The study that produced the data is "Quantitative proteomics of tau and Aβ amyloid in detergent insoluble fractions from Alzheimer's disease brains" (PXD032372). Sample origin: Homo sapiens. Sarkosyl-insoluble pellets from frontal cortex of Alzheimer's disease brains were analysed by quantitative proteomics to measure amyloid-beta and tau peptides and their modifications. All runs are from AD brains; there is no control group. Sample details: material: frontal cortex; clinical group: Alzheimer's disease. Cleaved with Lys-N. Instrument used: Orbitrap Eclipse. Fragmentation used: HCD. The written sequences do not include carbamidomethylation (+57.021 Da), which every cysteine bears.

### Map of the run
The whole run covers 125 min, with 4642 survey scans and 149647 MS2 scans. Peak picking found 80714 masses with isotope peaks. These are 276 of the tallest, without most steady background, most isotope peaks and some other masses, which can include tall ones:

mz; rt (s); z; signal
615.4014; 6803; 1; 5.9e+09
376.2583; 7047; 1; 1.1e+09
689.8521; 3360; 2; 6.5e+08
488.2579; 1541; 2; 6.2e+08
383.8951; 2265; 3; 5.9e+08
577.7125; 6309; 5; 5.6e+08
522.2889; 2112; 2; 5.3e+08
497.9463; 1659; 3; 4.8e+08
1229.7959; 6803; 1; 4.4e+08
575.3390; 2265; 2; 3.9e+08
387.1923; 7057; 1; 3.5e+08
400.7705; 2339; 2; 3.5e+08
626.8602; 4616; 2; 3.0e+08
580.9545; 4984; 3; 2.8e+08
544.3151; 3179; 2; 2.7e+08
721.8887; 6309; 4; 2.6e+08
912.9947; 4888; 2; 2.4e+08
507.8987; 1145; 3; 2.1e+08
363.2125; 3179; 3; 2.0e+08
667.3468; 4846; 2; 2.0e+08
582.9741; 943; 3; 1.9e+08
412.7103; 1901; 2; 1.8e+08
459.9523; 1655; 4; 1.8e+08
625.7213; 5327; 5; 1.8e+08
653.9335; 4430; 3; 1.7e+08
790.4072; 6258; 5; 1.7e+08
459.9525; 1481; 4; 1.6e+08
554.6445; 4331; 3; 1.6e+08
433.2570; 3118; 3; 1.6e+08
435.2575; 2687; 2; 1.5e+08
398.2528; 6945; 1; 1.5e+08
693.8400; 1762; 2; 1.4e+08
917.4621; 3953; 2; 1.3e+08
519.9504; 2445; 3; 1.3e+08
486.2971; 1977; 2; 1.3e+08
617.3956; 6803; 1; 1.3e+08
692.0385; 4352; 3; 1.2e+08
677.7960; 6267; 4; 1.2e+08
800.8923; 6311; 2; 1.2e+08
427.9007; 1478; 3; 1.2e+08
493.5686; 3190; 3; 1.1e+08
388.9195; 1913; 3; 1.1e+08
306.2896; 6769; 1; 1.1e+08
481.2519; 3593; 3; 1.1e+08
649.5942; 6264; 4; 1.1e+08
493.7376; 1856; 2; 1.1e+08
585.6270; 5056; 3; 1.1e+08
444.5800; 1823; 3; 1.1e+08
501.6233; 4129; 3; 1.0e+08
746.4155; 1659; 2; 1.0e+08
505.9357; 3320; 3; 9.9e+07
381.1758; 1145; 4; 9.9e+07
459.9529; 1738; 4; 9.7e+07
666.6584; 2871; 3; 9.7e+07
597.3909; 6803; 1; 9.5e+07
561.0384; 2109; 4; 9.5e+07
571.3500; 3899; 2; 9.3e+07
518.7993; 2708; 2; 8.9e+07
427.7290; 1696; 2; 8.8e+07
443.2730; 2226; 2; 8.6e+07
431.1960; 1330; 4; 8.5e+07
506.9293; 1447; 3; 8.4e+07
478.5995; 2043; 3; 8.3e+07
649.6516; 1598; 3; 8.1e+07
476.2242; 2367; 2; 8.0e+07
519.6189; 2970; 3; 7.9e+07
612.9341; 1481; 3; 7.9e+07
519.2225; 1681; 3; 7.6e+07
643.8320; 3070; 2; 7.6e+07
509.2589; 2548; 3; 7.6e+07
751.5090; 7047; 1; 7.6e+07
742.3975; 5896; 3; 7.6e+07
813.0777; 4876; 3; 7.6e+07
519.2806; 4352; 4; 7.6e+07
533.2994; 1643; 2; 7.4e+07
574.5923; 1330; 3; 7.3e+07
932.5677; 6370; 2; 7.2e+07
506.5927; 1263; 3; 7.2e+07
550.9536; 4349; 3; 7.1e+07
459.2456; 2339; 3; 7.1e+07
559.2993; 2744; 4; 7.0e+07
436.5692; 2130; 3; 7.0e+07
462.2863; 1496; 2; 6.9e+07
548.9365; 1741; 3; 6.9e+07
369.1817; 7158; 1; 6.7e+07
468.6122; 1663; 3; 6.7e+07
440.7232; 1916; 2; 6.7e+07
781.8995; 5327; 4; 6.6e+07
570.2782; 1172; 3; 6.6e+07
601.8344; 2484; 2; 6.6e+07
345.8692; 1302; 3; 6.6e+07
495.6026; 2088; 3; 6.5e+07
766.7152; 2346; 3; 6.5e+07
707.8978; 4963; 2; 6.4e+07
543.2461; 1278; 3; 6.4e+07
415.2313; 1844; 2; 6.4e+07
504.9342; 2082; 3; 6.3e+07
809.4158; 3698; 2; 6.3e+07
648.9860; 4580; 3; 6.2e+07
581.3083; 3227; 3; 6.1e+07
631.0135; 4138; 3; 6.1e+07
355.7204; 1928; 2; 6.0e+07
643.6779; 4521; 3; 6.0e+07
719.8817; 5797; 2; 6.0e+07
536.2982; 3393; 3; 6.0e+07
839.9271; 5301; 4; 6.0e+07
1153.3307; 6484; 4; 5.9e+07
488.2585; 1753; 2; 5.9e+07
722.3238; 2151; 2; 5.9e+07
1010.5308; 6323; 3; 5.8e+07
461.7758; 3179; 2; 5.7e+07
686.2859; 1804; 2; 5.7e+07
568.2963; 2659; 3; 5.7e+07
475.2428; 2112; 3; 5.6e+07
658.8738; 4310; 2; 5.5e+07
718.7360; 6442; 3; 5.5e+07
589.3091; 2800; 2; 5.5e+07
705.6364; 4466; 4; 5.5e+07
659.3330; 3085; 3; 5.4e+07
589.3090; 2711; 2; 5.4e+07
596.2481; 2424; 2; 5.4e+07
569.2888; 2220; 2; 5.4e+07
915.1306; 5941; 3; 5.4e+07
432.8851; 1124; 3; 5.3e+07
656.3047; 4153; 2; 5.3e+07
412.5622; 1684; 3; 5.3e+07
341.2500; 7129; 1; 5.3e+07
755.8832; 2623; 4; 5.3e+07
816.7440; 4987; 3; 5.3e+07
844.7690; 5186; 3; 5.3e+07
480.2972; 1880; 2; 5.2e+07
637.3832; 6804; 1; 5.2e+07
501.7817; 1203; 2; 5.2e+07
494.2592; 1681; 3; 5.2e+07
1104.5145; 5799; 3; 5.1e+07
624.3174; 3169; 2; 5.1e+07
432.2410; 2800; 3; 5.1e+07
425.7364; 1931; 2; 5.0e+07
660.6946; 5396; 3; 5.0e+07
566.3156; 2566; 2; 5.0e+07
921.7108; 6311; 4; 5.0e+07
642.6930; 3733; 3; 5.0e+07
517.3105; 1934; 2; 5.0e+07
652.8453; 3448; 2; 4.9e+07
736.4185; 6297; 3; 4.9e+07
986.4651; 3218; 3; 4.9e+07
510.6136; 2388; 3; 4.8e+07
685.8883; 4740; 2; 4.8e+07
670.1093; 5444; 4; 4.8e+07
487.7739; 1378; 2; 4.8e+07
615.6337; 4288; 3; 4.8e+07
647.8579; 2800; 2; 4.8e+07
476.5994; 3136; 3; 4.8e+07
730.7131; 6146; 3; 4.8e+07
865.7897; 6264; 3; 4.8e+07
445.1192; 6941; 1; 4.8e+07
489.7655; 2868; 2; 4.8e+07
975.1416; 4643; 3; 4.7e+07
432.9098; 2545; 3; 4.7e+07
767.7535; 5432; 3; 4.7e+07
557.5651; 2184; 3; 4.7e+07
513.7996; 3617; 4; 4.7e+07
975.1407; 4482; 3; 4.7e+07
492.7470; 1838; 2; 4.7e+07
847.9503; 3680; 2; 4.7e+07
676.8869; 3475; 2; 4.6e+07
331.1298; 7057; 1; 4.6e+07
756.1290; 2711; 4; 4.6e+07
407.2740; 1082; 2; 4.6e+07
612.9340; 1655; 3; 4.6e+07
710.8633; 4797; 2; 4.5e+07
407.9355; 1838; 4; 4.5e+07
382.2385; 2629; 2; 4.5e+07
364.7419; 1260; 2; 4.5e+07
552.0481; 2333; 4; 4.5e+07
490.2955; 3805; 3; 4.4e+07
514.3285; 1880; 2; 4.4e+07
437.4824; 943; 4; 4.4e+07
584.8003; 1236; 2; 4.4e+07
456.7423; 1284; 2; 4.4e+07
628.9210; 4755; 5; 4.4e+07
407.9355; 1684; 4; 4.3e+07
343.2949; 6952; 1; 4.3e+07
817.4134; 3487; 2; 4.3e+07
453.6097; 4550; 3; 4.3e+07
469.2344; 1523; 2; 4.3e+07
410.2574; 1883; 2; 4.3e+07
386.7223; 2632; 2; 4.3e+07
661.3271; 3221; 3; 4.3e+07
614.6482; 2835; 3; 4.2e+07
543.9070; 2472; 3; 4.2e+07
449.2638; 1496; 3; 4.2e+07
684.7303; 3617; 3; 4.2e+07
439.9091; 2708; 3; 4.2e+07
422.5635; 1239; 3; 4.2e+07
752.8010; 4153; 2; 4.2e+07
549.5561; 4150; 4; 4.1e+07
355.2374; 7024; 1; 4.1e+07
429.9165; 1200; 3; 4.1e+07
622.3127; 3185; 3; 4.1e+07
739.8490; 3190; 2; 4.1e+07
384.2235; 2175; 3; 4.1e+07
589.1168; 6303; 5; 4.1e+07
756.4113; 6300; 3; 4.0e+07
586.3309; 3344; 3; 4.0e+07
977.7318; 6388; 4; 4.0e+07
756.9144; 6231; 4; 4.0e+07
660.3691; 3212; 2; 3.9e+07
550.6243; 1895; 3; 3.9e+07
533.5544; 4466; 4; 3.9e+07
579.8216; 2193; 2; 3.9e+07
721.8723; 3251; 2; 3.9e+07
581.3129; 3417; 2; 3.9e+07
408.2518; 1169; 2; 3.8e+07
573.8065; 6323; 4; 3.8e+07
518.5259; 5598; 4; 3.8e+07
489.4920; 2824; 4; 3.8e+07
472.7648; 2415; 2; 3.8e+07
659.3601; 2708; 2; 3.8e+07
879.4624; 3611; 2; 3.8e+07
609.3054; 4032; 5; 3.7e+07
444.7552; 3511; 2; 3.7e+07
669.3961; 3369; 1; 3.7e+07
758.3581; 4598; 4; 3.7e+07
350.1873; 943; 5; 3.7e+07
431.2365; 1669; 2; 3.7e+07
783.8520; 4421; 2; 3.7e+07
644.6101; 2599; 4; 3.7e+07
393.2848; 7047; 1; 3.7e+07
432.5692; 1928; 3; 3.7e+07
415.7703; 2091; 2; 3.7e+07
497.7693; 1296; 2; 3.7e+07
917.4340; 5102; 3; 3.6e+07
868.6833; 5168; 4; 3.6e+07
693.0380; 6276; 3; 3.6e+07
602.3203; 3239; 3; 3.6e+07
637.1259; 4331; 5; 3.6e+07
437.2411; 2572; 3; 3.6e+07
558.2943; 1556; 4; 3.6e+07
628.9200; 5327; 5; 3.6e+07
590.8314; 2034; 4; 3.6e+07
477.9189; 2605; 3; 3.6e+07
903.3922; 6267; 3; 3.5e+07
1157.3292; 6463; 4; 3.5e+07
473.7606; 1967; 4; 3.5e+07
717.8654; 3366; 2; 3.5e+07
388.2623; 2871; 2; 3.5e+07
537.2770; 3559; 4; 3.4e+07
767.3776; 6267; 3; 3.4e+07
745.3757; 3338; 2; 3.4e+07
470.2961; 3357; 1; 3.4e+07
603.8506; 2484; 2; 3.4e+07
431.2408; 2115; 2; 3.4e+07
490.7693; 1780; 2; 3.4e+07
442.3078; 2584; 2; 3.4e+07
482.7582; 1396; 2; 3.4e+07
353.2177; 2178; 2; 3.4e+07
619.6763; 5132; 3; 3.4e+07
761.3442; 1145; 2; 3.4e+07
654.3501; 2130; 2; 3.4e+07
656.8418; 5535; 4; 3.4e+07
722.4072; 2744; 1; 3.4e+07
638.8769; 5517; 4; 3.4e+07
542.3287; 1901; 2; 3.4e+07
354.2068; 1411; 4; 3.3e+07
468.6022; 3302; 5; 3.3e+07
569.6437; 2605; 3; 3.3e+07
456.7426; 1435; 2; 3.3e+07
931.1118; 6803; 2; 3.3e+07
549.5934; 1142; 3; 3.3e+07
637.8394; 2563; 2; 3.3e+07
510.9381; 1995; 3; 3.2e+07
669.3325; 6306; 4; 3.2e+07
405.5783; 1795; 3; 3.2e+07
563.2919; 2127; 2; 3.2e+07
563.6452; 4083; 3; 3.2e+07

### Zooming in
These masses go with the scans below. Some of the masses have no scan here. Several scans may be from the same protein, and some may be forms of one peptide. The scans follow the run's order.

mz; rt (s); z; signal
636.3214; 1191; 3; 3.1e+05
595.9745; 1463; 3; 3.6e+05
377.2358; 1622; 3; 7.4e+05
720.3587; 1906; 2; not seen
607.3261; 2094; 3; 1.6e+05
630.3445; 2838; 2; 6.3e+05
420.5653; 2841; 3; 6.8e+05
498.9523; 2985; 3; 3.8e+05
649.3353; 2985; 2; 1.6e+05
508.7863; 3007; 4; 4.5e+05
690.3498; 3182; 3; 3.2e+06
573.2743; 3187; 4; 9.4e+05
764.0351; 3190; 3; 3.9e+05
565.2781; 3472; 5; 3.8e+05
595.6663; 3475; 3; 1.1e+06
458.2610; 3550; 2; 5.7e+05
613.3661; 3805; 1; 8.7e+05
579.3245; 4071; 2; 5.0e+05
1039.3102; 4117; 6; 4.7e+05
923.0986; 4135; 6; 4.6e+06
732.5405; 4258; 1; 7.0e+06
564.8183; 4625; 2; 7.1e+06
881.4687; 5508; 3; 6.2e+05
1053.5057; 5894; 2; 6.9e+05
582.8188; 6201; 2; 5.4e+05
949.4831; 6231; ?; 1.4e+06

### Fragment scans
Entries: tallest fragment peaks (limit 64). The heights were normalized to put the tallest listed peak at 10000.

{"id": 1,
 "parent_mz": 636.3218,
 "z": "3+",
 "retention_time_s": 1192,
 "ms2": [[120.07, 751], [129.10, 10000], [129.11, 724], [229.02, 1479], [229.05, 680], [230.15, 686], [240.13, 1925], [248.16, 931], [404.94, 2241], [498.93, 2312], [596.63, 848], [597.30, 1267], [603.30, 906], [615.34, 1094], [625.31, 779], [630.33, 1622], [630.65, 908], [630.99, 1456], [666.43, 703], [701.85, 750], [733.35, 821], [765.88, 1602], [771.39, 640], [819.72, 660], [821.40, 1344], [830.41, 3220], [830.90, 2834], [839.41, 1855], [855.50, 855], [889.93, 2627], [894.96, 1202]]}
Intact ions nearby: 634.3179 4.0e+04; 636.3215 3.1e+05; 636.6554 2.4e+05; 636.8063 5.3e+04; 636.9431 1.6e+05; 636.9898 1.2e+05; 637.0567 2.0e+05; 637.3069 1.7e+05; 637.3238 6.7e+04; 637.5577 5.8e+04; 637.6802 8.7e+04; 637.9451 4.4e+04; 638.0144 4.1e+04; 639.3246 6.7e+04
Peaks accounted for: 120.07 = y1, 129.11 = R immonium, 230.15 = b2, 248.16 = y2, 630.65 = parent-NH3+++, 630.99 = parent-NH3+++ M+1, 765.88 = b12++, 821.40 = b13-H2O++, 830.41 = b13++, 830.90 = y13-NH3++, 839.41 = y13++, 855.50 = b7, 889.93 = y14++
Top candidate: KTQVRELKEECEEKT
ID confidence: 0.90
Source protein: Rho-associated protein kinase 2 (ROCK2, O75116)

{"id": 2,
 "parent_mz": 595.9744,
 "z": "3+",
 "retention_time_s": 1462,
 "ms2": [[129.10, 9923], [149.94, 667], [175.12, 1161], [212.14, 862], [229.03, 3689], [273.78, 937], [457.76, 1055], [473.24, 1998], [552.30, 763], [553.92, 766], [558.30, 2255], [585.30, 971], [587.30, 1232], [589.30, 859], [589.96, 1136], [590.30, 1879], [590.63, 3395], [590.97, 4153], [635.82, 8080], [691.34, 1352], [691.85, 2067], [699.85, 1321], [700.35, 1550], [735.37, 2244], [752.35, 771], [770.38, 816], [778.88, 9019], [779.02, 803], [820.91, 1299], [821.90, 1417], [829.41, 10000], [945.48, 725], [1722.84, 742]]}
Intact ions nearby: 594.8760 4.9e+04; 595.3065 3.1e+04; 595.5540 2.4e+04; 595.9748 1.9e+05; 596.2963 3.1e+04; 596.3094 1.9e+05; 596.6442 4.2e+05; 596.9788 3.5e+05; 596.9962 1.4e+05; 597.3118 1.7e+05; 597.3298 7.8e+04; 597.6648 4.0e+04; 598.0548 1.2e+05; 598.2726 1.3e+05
Peaks accounted for: 175.12 = y1, 212.14 = b2-H2O, 473.24 = y8++, 587.30 = y10++, 589.30 = y4, 589.96 = parent-H2O+++, 590.30 = parent-NH3+++, 590.63 = parent-NH3+++ M+1, 590.97 = parent-NH3+++ M+2, 635.82 = y11++, 691.34 = y12-NH3++, 699.85 = y12++, 700.35 = y12++ M+1, 735.37 = y13++, 770.38 = y14-NH3++, 778.88 = y14++, 820.91 = y15-NH3++, 829.41 = y15++, 945.48 = y8
Top candidate: KTSAQPVEGAVEERER
ID confidence: 0.99
Source protein: Regulating synaptic membrane exocytosis protein 1 (RIMS1, Q86UR5)

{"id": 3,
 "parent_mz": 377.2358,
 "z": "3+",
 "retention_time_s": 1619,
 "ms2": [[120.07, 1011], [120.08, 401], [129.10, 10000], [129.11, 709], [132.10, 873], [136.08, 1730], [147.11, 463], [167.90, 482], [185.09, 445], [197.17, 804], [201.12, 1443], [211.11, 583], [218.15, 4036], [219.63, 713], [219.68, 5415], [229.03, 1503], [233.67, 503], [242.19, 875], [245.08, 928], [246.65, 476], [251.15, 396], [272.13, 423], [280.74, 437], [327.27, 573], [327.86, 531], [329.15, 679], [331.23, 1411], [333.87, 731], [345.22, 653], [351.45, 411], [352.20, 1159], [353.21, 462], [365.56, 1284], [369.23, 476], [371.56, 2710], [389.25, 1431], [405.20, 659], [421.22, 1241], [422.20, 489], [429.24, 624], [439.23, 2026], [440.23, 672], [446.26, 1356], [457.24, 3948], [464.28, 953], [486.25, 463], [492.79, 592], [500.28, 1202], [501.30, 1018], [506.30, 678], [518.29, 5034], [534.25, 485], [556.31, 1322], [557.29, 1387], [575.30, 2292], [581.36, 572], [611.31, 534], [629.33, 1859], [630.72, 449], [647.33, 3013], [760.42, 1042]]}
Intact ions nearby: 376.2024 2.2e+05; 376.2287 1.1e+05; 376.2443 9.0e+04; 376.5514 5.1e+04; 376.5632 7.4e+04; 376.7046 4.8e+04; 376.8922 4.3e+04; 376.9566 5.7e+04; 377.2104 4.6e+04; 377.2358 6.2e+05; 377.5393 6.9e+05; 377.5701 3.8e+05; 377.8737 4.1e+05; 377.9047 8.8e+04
Peaks accounted for: 129.10 = b2++, 129.11 = R immonium, 132.10 = y1, 233.67 = b4-NH3++, 242.19 = b4++, 371.56 = parent-NH3+++, 389.25 = y3, 492.79 = y8-NH3++, 500.28 = y4-H2O, 501.30 = y8++, 518.29 = y4, 629.33 = y5-H2O, 647.33 = y5, 760.42 = y6
Top candidate: KKLLEERTL
ID confidence: 0.99
Source protein: Rho-associated protein kinase 2 (ROCK2, O75116)
Another precursor seems to contribute: KGPSSVEDIKA (3+), giving 218.15 = y2, 331.23 = y3, 446.26 = y4, 457.24 = b5, 556.31 = b6, 575.30 = y5

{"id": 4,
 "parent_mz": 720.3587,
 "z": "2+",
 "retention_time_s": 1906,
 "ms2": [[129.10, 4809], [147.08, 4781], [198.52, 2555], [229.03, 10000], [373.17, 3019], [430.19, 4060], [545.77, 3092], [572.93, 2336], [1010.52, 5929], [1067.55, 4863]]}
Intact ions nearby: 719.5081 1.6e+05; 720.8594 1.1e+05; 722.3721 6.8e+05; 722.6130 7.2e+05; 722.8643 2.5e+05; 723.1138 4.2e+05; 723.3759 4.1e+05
Peaks accounted for: 147.08 = y1, 373.17 = y3, 430.19 = y4, 1010.52 = b10, 1067.55 = b11
Top candidate: KGAEPSQQALGPEQ
ID confidence: 0.60
Competing matches: something else (0.40)
Source protein: Regulating synaptic membrane exocytosis protein 1 (RIMS1, Q86UR5), if the peptide is right

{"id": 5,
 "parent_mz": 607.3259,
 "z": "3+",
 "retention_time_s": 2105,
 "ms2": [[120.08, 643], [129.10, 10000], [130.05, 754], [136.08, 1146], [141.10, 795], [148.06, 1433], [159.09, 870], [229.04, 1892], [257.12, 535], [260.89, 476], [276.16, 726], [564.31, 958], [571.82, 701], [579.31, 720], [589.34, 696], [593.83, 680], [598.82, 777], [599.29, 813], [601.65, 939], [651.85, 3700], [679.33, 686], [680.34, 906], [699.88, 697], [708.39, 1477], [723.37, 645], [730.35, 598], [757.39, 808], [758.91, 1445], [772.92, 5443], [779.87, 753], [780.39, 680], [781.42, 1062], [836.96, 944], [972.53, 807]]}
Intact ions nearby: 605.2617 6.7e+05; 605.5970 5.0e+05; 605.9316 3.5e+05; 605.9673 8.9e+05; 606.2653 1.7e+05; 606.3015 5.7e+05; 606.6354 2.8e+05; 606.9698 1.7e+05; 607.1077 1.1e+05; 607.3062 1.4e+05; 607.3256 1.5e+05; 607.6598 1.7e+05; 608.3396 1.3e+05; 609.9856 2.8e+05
Peaks accounted for: 120.08 = F immonium, 130.05 = y1-H2O, 148.06 = y1, 276.16 = y2, 601.65 = parent-NH3+++, 651.85 = b10++, 699.88 = b11-NH3++, 708.39 = b11++, 772.92 = b12++, 836.96 = b13++
Top candidate: KRQLQERFTDLEKE
ID confidence: 0.90
Source protein: Rho-associated protein kinase 2 (ROCK2, O75116)

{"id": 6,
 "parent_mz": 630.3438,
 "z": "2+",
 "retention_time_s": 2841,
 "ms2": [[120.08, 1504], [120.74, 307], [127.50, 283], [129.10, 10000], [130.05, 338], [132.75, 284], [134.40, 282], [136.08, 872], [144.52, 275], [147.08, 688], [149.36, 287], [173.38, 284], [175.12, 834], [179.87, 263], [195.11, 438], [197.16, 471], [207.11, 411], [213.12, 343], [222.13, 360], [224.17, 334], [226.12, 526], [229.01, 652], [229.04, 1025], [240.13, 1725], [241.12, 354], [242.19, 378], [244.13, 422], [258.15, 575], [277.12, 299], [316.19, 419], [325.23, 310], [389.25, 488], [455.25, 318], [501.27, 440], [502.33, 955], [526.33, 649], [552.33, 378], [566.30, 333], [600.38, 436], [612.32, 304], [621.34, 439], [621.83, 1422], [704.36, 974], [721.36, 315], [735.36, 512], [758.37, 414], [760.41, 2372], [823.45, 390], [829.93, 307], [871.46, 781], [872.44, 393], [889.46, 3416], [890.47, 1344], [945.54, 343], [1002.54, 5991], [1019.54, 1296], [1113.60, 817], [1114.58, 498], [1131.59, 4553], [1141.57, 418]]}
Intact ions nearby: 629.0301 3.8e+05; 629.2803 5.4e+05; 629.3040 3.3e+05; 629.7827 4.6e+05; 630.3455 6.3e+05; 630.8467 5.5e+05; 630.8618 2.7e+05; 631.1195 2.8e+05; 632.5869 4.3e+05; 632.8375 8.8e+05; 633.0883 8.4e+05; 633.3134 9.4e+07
Peaks accounted for: 175.12 = y1, 240.13 = b2-H2O, 241.12 = b2-NH3, 258.15 = b2, 316.19 = y5++, 389.25 = y3, 502.33 = y4, 566.30 = y9++, 621.34 = parent-H2O++, 621.83 = parent-NH3++, 760.41 = y6, 872.44 = y7-NH3, 889.46 = y7, 1002.54 = y8, 1131.59 = y9
Top candidate: KELEEEITLR
ID confidence: 0.99
Source protein: Rho-associated protein kinase 2 (ROCK2, O75116)

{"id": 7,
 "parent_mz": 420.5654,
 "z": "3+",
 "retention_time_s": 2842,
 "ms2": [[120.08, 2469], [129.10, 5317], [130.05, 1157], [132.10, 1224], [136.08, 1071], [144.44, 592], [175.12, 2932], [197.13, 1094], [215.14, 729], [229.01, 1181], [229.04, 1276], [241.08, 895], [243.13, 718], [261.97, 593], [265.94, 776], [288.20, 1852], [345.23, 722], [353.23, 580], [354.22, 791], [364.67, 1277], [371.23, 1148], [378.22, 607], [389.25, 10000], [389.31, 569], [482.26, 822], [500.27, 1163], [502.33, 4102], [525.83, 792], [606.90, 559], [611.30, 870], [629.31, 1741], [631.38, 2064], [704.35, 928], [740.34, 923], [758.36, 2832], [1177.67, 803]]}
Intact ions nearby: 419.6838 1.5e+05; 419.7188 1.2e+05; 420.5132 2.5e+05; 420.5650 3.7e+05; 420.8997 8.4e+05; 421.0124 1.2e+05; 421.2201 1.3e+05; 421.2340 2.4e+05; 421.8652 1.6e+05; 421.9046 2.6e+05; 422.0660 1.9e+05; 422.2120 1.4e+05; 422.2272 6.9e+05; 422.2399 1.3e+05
Same neutral mass as scan 6, at another charge and at about the same time. Shared peaks include scan 6's y1, y3 and y4.
Peaks accounted for: 175.12 = y1, 197.13 = IT-H2O internal, 215.14 = IT internal, 243.13 = EL internal, 288.20 = y2, 371.23 = b3, 389.25 = y3, 482.26 = b4-H2O, 500.27 = b4, 502.33 = y4, 611.30 = b5-H2O, 629.31 = b5, 631.38 = y5, 740.34 = b6-H2O, 758.36 = b6
Top candidate: KELEEEITLR
ID confidence: 0.99
Source protein: Rho-associated protein kinase 2 (ROCK2, O75116)

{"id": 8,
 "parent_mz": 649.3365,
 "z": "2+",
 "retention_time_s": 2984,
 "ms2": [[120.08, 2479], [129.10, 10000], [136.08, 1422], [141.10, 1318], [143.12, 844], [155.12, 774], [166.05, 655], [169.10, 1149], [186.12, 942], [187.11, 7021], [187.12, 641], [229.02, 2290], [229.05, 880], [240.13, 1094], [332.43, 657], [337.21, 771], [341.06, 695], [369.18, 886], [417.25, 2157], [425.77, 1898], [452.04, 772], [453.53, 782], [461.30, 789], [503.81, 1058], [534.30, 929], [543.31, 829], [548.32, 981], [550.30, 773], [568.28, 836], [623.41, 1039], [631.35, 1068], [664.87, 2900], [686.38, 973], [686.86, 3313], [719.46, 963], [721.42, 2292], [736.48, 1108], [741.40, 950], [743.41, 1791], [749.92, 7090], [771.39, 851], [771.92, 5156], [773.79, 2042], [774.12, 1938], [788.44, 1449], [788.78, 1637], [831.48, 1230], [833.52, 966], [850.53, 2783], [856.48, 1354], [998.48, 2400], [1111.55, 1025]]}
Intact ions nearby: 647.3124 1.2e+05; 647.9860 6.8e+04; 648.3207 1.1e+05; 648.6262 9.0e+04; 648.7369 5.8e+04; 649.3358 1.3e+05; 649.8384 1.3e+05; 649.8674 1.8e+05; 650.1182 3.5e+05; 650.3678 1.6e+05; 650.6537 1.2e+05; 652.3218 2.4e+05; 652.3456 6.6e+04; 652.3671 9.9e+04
Peaks accounted for: 169.10 = y2-H2O, 187.11 = y2, 240.13 = b2-H2O, 543.31 = b5, 998.48 = b9, 1111.55 = b10
Top candidate: KELTAPDENIPA
ID confidence: 0.90
Source protein: DNA topoisomerase 1 (TOP1, P11387)

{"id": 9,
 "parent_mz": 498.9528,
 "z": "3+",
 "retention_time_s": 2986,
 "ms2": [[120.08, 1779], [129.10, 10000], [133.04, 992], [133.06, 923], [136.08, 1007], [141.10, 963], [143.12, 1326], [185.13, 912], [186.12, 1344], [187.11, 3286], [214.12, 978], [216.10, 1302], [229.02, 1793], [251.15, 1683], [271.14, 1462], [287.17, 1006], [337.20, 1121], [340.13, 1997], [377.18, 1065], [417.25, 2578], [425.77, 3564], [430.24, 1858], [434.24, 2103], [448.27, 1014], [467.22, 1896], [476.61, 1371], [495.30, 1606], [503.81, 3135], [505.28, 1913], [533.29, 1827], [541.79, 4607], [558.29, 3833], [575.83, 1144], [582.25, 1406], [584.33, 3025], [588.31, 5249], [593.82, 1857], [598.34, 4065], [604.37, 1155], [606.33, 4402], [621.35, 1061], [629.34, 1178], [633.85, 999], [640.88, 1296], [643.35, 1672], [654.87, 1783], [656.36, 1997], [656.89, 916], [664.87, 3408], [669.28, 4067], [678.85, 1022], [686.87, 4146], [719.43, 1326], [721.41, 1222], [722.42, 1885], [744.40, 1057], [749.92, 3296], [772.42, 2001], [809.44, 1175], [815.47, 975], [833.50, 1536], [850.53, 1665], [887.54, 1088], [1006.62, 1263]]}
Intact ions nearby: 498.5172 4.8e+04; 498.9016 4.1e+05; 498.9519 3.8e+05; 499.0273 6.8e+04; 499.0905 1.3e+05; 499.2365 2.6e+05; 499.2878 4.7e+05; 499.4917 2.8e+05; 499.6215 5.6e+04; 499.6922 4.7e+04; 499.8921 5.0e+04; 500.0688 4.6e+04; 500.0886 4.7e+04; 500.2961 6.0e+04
Peaks accounted for: 136.08 = Y immonium, 187.11 = y2, 434.24 = b7++, 448.27 = b3, 533.29 = b9-NH3++, 541.79 = b9++, 598.34 = b10++, 654.87 = b11++, 721.41 = b6-H2O
Top candidate: KYRPPPQTNLLAP
ID confidence: 0.90
Source protein: Protein-tyrosine kinase 2-beta (PTK2B, Q14289)

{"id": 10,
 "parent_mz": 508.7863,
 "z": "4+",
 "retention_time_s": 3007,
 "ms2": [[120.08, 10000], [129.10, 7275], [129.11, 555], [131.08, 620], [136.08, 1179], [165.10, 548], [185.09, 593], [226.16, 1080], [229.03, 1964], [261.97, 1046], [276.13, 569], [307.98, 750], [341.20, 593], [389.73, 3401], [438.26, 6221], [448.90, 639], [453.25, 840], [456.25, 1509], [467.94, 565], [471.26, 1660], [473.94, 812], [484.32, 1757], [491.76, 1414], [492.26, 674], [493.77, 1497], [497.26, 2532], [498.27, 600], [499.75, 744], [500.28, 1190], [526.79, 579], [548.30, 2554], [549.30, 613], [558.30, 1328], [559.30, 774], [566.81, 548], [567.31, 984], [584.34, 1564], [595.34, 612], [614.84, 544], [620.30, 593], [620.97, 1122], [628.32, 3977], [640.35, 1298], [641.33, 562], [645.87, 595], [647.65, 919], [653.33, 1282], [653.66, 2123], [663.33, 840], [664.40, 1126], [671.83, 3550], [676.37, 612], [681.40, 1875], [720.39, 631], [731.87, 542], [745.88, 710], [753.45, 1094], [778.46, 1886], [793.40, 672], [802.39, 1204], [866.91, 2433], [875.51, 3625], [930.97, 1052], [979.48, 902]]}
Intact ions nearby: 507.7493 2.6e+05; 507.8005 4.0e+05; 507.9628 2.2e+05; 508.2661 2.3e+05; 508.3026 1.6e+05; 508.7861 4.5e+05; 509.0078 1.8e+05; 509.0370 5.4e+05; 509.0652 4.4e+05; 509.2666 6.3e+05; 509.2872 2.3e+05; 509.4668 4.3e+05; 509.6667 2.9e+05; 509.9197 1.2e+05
Peaks accounted for: 120.08 = F immonium, 129.11 = R immonium, 185.09 = PS internal, 226.16 = PK internal, 276.13 = FQ internal, 341.20 = y6++, 389.73 = y7++, 438.26 = y8++, 456.25 = y4, 484.32 = b4, 493.77 = y9-H2O++, 558.30 = y10-NH3++, 566.81 = y10++, 584.34 = y5, 640.35 = y11++, 664.40 = b6-H2O, 676.37 = b12++, 681.40 = y6, 753.45 = b7, 778.46 = y7, 875.51 = y8
Top candidate: KILEPTAFQEPPPKPSRP
ID confidence: 0.90
Source protein: Protein-tyrosine kinase 2-beta (PTK2B, Q14289)

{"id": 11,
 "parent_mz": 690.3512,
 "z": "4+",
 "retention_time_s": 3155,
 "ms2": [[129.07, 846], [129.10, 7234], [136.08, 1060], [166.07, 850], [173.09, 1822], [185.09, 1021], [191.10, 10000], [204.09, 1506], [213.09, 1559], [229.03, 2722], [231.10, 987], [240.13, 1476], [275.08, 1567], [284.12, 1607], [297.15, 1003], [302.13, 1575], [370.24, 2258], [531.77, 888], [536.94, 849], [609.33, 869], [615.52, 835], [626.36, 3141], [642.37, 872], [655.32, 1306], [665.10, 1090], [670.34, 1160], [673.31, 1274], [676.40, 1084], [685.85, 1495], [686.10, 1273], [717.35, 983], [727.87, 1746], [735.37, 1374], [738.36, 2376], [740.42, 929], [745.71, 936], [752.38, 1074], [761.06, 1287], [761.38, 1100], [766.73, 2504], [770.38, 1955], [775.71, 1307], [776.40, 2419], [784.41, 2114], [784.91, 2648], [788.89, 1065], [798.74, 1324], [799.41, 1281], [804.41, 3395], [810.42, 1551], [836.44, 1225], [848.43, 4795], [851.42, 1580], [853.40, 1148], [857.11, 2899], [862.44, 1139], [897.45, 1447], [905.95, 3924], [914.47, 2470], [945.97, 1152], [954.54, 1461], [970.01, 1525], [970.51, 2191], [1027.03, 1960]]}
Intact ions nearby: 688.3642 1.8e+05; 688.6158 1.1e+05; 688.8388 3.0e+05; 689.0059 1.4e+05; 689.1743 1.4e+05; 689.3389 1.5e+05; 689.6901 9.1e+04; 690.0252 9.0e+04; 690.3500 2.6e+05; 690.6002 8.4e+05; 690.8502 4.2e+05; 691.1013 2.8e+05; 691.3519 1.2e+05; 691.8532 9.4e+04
Peaks accounted for: 173.09 = y2-H2O, 191.10 = y2, 240.13 = b2-NH3, 302.13 = y3-H2O, 370.24 = b3, 609.33 = b5-NH3, 626.36 = b5, 685.85 = parent-H2O++++, 686.10 = parent-NH3++++, 727.87 = b12++, 738.36 = b18+++, 784.41 = b13++, 784.91 = b13++ M+1, 848.43 = b14++, 897.45 = b15-NH3++, 905.95 = b15++, 945.97 = y16++, 970.01 = b16++, 970.51 = b16++ M+1, 1027.03 = b17++
Top candidate: KQIQQLESNNRDLQDKNCLLETA
ID confidence: 0.99
Source protein: Rho-associated protein kinase 2 (ROCK2, O75116)

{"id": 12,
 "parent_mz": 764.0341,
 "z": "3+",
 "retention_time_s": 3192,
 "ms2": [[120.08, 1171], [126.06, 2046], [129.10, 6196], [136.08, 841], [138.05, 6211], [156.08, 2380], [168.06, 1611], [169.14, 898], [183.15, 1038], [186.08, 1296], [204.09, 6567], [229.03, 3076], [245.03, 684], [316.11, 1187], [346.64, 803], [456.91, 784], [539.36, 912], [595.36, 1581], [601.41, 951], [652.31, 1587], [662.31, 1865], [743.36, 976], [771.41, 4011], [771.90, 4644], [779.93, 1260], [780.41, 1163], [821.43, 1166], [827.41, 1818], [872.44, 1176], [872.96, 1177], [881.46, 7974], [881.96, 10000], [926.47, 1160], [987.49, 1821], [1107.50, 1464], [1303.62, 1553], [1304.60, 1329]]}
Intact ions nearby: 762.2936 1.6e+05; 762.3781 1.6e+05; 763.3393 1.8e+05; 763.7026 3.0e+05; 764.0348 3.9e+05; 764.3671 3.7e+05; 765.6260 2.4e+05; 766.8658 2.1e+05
Peaks accounted for: 120.08 = F immonium, 136.08 = Y immonium, 156.08 = y1, 316.11 = y2, 652.31 = y11++, 662.31 = b5, 987.49 = b8, 1107.50 = y9, 1303.62 = y11
Top candidate: KEQEFPVEPVGEKSNYICH
ID confidence: 0.90
Source protein: Rho-associated protein kinase 2 (ROCK2, O75116)

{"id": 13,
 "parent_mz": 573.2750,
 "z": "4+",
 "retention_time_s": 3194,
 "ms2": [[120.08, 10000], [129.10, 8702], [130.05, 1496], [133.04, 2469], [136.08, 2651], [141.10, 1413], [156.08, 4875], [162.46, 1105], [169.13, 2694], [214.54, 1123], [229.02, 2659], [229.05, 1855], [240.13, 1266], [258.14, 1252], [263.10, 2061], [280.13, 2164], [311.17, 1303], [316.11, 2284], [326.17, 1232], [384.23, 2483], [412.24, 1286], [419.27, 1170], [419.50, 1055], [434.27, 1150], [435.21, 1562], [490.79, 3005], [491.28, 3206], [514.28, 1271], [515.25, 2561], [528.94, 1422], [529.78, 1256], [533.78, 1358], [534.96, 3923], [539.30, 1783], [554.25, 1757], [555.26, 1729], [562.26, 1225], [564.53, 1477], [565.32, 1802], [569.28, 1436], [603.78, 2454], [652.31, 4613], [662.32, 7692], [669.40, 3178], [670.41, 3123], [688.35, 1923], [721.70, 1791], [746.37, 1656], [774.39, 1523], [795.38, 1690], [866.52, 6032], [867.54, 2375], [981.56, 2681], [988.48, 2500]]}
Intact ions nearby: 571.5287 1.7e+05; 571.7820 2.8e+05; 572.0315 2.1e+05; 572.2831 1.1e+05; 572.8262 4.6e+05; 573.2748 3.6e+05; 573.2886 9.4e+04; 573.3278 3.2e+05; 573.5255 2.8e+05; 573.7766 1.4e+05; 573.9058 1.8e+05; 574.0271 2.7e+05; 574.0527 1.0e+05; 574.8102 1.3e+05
The same neutral mass as scan 12, at another charge and at about the same time. The peaks in common include that scan's b5, y1, y2 and y11++.
Peaks accounted for: 120.08 = F immonium, 133.04 = C(cam) immonium, 136.08 = Y immonium, 156.08 = y1, 240.13 = b2-H2O, 258.14 = b2, 316.11 = y2, 435.21 = y11+++, 515.25 = b4, 554.25 = y9++, 603.78 = y10++, 652.31 = y11++, 662.32 = b5
Top candidate: KEQEFPVEPVGEKSNYICH
ID confidence: 0.99
Source protein: Rho-associated protein kinase 2 (ROCK2, O75116)

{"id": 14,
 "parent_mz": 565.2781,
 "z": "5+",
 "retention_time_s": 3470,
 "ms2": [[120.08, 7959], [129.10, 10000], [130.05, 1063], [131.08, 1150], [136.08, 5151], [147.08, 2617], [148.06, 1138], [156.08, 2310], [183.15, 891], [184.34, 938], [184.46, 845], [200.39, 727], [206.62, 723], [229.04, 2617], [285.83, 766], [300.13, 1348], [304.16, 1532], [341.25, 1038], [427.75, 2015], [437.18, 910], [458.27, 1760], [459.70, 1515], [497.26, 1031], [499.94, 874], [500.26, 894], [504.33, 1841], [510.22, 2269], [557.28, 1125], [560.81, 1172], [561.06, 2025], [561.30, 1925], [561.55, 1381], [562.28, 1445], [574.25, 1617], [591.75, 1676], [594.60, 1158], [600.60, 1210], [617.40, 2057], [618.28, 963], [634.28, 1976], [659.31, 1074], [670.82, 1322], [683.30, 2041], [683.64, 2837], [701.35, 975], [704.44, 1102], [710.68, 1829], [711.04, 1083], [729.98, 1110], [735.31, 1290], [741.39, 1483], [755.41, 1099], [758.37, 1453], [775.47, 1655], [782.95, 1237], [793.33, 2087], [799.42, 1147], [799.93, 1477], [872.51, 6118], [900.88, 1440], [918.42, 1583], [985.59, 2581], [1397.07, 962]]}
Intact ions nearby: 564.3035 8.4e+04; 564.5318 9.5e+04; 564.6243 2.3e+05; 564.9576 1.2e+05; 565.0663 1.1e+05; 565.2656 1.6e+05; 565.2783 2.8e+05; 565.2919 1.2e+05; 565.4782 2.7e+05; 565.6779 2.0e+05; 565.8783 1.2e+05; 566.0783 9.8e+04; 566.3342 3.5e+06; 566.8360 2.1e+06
Peaks accounted for: 120.08 = F immonium, 136.08 = Y immonium, 156.08 = y1, 300.13 = y3, 341.25 = b3, 437.18 = y4, 459.70 = y8++, 510.22 = y9++, 574.25 = y5, 591.75 = y10++, 600.60 = y16+++, 617.40 = b5, 634.28 = y17+++, 683.30 = y18+++, 683.64 = y18+++ M+1, 704.44 = b6, 735.31 = y13++, 758.37 = y7, 775.47 = b7
Top candidate: KVLYLSAFTSKDEGTYTCALHHSGH
ID confidence: 0.99
Source protein: Thy-1 membrane glycoprotein (THY1, P04216)

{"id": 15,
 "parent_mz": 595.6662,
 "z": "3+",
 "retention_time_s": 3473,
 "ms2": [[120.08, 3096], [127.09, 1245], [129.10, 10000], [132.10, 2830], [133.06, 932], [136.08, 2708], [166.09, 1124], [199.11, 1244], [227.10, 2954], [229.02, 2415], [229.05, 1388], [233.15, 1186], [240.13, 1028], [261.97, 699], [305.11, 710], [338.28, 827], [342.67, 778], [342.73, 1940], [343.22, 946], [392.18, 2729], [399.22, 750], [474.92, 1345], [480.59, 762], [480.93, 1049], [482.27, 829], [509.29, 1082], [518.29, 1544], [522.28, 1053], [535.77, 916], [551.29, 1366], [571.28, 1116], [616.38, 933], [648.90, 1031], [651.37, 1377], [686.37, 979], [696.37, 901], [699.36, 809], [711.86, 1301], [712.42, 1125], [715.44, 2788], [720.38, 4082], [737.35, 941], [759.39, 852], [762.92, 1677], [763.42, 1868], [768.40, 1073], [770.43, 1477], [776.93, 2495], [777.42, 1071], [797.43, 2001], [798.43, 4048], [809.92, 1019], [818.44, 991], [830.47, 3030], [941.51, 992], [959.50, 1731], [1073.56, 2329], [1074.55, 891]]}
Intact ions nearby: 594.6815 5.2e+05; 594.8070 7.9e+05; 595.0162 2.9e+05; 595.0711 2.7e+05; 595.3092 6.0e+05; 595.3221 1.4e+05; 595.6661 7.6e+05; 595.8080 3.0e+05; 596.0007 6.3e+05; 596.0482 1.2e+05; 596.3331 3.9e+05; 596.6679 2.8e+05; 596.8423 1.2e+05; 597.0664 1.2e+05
Peaks accounted for: 120.08 = b2-H2O++, 132.10 = y1, 233.15 = y2, 240.13 = b2-NH3, 482.27 = b4-H2O, 535.77 = b9++, 616.38 = y5, 711.86 = b12-NH3++, 712.42 = b6, 715.44 = y6, 720.38 = b12++, 768.40 = b13-NH3++, 776.93 = b13++, 818.44 = b14-H2O++, 830.47 = y7, 941.51 = y8-H2O, 959.50 = y8, 1073.56 = y9
Top candidate: KQKDVLNEDVRNLTL
ID confidence: 0.99
Source protein: Rho-associated protein kinase 2 (ROCK2, O75116)

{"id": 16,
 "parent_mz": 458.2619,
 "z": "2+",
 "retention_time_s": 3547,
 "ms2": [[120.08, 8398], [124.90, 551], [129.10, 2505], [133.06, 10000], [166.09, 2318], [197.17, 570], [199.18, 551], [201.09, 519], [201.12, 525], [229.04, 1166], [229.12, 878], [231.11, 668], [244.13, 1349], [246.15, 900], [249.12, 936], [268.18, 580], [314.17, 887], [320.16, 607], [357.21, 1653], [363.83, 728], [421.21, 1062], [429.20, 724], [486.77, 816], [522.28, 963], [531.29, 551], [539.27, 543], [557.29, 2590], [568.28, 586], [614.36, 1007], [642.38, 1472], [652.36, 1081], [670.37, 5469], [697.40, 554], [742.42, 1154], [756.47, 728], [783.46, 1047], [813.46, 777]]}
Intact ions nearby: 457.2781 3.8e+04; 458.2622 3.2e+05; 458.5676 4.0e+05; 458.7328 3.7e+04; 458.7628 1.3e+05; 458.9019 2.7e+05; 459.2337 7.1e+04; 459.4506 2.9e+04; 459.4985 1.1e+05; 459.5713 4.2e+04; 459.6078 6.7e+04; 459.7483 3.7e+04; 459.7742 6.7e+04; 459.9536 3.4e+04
Peaks accounted for: 133.06 = y1, 201.09 = AE internal, 229.12 = y2-NH3, 244.13 = b2, 246.15 = y2, 314.17 = LAE internal, 357.21 = b3, 429.20 = DLAE internal, 557.29 = b5, 652.36 = b6-H2O, 670.37 = b6, 783.46 = b7
Top candidate: KDLAELIN
ID confidence: 0.45
Competing matches: KDLEALLN (0.45)
Source protein: Protein-tyrosine kinase 2-beta (PTK2B, Q14289), if the peptide is right

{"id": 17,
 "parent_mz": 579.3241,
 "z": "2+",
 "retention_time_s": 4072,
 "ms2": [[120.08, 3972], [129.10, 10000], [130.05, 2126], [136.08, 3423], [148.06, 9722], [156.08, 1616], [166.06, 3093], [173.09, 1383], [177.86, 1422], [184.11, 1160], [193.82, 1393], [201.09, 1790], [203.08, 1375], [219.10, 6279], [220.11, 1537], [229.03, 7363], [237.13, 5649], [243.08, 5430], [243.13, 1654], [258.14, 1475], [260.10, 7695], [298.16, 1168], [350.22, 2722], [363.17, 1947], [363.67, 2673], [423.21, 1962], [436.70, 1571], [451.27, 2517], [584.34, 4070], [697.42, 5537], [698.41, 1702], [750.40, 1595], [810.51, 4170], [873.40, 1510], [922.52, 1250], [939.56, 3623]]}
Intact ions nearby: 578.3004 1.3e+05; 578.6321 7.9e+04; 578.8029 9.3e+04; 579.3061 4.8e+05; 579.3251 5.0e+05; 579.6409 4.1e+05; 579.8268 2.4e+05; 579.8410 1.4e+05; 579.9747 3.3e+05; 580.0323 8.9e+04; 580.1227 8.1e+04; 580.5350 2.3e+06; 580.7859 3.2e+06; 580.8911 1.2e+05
Peaks accounted for: 130.05 = y1-H2O, 148.06 = y1, 201.09 = y2-H2O, 219.10 = y2, 584.34 = b5, 697.42 = b6, 810.51 = b7, 922.52 = b8-NH3, 939.56 = b8
Top candidate: KVENLLLEAE
ID confidence: 0.99
Source protein: Rho-associated protein kinase 2 (ROCK2, O75116)

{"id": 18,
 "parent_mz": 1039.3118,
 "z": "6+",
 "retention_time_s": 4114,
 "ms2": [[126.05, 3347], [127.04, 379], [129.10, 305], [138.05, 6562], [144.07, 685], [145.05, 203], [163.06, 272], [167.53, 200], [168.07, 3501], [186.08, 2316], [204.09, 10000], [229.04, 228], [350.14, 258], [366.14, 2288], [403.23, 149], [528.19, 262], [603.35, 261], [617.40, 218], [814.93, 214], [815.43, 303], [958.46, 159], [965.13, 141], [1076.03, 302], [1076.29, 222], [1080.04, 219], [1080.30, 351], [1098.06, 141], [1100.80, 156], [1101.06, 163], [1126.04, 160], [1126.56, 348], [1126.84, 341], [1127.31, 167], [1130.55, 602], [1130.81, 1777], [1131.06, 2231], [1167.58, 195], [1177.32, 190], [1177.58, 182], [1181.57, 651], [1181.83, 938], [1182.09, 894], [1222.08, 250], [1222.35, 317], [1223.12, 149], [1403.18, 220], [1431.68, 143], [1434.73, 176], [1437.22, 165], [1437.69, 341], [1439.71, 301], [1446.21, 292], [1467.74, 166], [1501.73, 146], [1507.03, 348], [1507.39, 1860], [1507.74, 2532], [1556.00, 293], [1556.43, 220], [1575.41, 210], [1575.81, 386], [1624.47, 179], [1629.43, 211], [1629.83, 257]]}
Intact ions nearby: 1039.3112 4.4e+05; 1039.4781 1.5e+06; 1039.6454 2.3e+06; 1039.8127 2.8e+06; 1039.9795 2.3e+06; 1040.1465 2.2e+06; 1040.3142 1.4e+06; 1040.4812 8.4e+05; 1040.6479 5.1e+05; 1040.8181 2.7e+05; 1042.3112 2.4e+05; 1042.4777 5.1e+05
Peaks accounted for: -
Top candidate: not identified

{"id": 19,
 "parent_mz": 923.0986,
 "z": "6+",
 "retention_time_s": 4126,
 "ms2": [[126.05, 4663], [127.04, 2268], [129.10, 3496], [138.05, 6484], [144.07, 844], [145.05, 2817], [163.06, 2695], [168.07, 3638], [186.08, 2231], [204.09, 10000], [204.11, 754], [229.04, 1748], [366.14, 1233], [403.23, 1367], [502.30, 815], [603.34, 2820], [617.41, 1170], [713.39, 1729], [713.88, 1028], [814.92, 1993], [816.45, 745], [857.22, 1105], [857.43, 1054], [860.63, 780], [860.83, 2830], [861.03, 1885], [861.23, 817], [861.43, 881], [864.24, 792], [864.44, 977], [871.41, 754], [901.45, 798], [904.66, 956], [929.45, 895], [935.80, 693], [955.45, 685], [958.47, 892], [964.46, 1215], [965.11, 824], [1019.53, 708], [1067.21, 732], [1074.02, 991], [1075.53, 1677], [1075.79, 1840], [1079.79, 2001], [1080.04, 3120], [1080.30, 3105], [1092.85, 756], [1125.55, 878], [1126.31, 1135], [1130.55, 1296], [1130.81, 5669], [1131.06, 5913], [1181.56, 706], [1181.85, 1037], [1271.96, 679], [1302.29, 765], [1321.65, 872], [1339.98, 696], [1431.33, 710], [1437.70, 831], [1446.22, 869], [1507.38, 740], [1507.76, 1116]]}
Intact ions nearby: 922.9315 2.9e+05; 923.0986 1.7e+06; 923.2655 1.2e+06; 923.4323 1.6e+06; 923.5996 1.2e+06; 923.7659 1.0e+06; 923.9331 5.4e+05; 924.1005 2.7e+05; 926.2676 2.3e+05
Peaks accounted for: -
Top candidate: no reliable match

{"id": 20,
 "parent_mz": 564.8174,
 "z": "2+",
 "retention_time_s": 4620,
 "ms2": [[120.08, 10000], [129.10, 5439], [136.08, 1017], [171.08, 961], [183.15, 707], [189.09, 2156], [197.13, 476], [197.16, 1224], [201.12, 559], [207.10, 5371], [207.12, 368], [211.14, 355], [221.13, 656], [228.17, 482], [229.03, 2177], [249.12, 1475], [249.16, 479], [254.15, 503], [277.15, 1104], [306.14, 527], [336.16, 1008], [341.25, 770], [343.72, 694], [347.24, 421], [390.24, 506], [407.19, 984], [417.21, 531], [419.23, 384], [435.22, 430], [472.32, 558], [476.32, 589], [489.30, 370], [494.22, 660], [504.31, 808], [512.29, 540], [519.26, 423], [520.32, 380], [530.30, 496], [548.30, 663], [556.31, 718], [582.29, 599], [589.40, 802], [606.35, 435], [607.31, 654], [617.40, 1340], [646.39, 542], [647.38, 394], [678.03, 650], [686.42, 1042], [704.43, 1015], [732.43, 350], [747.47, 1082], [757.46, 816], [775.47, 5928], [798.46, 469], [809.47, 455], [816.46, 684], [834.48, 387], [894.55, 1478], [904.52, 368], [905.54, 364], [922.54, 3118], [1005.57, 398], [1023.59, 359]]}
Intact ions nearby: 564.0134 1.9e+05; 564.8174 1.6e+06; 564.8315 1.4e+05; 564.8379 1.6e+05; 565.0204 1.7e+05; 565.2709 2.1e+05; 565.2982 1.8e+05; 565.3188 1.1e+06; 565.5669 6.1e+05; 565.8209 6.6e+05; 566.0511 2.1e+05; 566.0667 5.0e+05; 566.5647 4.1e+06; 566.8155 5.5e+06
Compared with scan 14, the neutral mass is about 1693.73 Da lighter. Recurring here: that scan's b3, b5, b6 and b7.
Peaks accounted for: 120.08 = F immonium, 136.08 = Y immonium, 189.09 = y2-H2O, 201.12 = LS internal, 207.10 = y2, 211.14 = b2-NH3, 221.13 = FT-CO internal, 228.17 = b2, 249.12 = FT internal, 277.15 = LY internal, 306.14 = SAF internal, 336.16 = y3-H2O, 341.25 = b3, 343.72 = b6-H2O++, 390.24 = LYL internal, 407.19 = y4-H2O, 419.23 = LSAF internal, 435.22 = YLSA internal, 476.32 = a4, 489.30 = VLYL internal, 494.22 = y5-H2O, 504.31 = b4, 512.29 = b9++, 556.31 = parent-NH3++, 589.40 = a5, 607.31 = y6-H2O, 617.40 = b5, 686.42 = b6-H2O, 704.43 = b6, 747.47 = a7, 757.46 = b7-H2O, 775.47 = b7, 894.55 = a8, 904.52 = b8-H2O, 922.54 = b8, 1005.57 = b9-H2O, 1023.59 = b9
Top candidate: KVLYLSAFTS
ID confidence: 0.99
Source protein: Thy-1 membrane glycoprotein (THY1, P04216)

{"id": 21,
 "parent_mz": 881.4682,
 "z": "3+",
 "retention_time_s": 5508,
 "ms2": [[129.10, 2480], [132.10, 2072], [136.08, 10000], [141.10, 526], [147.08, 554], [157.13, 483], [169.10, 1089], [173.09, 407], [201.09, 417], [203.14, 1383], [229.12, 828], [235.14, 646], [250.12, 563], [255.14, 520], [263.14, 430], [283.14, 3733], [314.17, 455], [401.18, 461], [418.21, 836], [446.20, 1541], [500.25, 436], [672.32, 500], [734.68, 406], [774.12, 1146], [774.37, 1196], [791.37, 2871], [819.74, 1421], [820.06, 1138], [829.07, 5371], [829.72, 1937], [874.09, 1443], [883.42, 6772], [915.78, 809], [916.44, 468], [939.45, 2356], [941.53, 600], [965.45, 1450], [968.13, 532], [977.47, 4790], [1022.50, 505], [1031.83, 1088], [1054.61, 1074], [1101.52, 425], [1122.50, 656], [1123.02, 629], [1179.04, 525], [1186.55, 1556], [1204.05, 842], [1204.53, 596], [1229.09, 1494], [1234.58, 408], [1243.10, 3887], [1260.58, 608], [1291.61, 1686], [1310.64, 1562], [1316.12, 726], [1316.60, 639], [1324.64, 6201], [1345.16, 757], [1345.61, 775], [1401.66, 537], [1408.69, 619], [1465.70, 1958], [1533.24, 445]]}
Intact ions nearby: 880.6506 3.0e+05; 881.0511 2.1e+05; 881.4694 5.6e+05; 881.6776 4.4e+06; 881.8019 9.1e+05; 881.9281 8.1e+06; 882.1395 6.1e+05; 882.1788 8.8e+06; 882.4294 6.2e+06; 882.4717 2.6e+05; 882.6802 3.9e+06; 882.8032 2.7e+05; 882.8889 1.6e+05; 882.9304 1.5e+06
Peaks accounted for: 147.08 = y1, 916.44 = y8-NH3, 941.53 = b9, 1054.61 = b10, 1291.61 = y12
Top candidate: KLIGSVDDLLPSLPSSSRTEIEGTQ
ID confidence: 0.60
Competing matches: something else (0.40)
Source protein: Protein-tyrosine kinase 2-beta (PTK2B, Q14289), if the peptide is right

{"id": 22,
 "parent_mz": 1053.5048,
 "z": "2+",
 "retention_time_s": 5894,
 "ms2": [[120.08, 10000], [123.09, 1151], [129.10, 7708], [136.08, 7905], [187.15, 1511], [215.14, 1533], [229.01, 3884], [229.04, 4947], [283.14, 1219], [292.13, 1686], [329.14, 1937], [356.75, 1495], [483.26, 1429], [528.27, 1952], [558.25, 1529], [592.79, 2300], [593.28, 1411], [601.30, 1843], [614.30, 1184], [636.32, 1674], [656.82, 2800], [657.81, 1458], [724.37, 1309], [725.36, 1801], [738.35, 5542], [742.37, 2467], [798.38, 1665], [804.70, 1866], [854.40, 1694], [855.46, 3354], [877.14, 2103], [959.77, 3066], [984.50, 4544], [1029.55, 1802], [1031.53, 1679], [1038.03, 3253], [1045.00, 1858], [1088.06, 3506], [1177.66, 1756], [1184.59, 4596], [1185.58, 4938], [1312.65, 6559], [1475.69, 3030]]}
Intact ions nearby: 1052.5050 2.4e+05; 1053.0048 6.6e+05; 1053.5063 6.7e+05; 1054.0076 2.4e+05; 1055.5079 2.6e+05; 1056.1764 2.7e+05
Peaks accounted for: 120.08 = F immonium, 136.08 = Y immonium, 187.15 = TL-CO internal, 215.14 = TL internal, 292.13 = QY internal, 329.14 = AEQ internal, 528.27 = b9++, 592.79 = b10++, 656.82 = b11++, 724.37 = b6-H2O, 725.36 = b6-NH3, 738.35 = b12++, 742.37 = b6, 855.46 = b7, 984.50 = b8, 1184.59 = b10, 1185.58 = b10 M+1, 1312.65 = b11, 1475.69 = b12
Top candidate: KELQDQLEAEQYFSTLY selected as M+1
ID confidence: 0.90
Source protein: Rho-associated protein kinase 2 (ROCK2, O75116)

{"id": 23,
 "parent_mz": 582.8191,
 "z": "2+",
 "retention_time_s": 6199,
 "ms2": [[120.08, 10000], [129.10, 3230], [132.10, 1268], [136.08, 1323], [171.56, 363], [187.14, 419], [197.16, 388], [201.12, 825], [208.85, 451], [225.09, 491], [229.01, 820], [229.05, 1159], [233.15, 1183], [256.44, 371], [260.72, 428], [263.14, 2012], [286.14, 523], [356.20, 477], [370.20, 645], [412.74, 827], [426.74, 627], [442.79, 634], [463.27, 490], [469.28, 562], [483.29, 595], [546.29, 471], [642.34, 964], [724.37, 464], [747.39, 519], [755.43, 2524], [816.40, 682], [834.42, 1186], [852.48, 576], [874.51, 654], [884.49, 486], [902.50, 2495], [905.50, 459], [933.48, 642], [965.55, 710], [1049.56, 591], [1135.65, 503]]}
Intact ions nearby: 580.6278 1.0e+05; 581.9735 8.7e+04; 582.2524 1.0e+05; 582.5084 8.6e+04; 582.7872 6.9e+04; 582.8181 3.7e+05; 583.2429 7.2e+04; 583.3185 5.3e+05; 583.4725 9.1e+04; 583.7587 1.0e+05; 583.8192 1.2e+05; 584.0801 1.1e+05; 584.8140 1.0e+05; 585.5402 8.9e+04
Peaks accounted for: 120.08 = F immonium, 263.14 = y2, 286.14 = EVG internal, 642.34 = b6, 755.43 = b7, 874.51 = a8, 884.49 = b8-H2O, 902.50 = b8, 1049.56 = b9
Top candidate: KEVGLDLFFP
ID confidence: 0.90
Source protein: Protein-tyrosine kinase 2-beta (PTK2B, Q14289)

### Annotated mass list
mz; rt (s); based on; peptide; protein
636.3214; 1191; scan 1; KTQVRELKEECEEKT; ROCK2
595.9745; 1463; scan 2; KTSAQPVEGAVEERER; RIMS1
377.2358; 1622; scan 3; KKLLEERTL; ROCK2
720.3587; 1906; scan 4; KGAEPSQQALGPEQ (uncertain); RIMS1, if the peptide is right
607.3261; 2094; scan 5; KRQLQERFTDLEKE; ROCK2
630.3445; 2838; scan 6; KELEEEITLR; ROCK2
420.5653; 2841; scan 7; KELEEEITLR; ROCK2
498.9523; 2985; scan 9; KYRPPPQTNLLAP; PTK2B
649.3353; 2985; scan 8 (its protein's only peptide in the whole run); KELTAPDENIPA; TOP1 (rests on one peptide)
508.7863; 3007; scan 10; KILEPTAFQEPPPKPSRP; PTK2B
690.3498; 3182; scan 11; KQIQQLESNNRDLQDKNCLLETA; ROCK2
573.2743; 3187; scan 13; KEQEFPVEPVGEKSNYICH; ROCK2
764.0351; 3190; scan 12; KEQEFPVEPVGEKSNYICH; ROCK2
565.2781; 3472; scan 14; KVLYLSAFTSKDEGTYTCALHHSGH; THY1
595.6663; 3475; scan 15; KQKDVLNEDVRNLTL; ROCK2
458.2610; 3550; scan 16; KDLAELIN (only a guess); PTK2B, if the peptide is right
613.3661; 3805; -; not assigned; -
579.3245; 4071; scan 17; KVENLLLEAE; ROCK2
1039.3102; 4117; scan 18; not assigned; -
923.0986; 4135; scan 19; not assigned; -
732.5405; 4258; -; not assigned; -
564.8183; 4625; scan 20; KVLYLSAFTS; THY1
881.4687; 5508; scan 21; KLIGSVDDLLPSLPSSSRTEIEGTQ (uncertain); PTK2B, if the peptide is right
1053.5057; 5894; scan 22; KELQDQLEAEQYFSTLY selected as M+1; ROCK2
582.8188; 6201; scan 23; KEVGLDLFFP; PTK2B
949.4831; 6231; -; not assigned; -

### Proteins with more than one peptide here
- Scans 1, 3, 5, 6, 7, 11, 12, 13, 15, 17 and 22: 9 peptides of Rho-associated protein kinase 2 (ROCK2, O75116). These scans cover residues 482-491, 590-612, 669-682, 738-746, 749-758, 780-794, 860-891 and 1240-1258 of its 1388 residues.
- Scans 9, 10 and 23: 3 peptides of Protein-tyrosine kinase 2-beta (PTK2B, Q14289). These scans cover residues 206-215 and 703-733 of its 1009 residues. Scans 16 and 21 may belong here too.
- Scans 14 and 20: 2 peptides of Thy-1 membrane glycoprotein (THY1, P04216). These scans cover residues 87-111 of its 161 residues.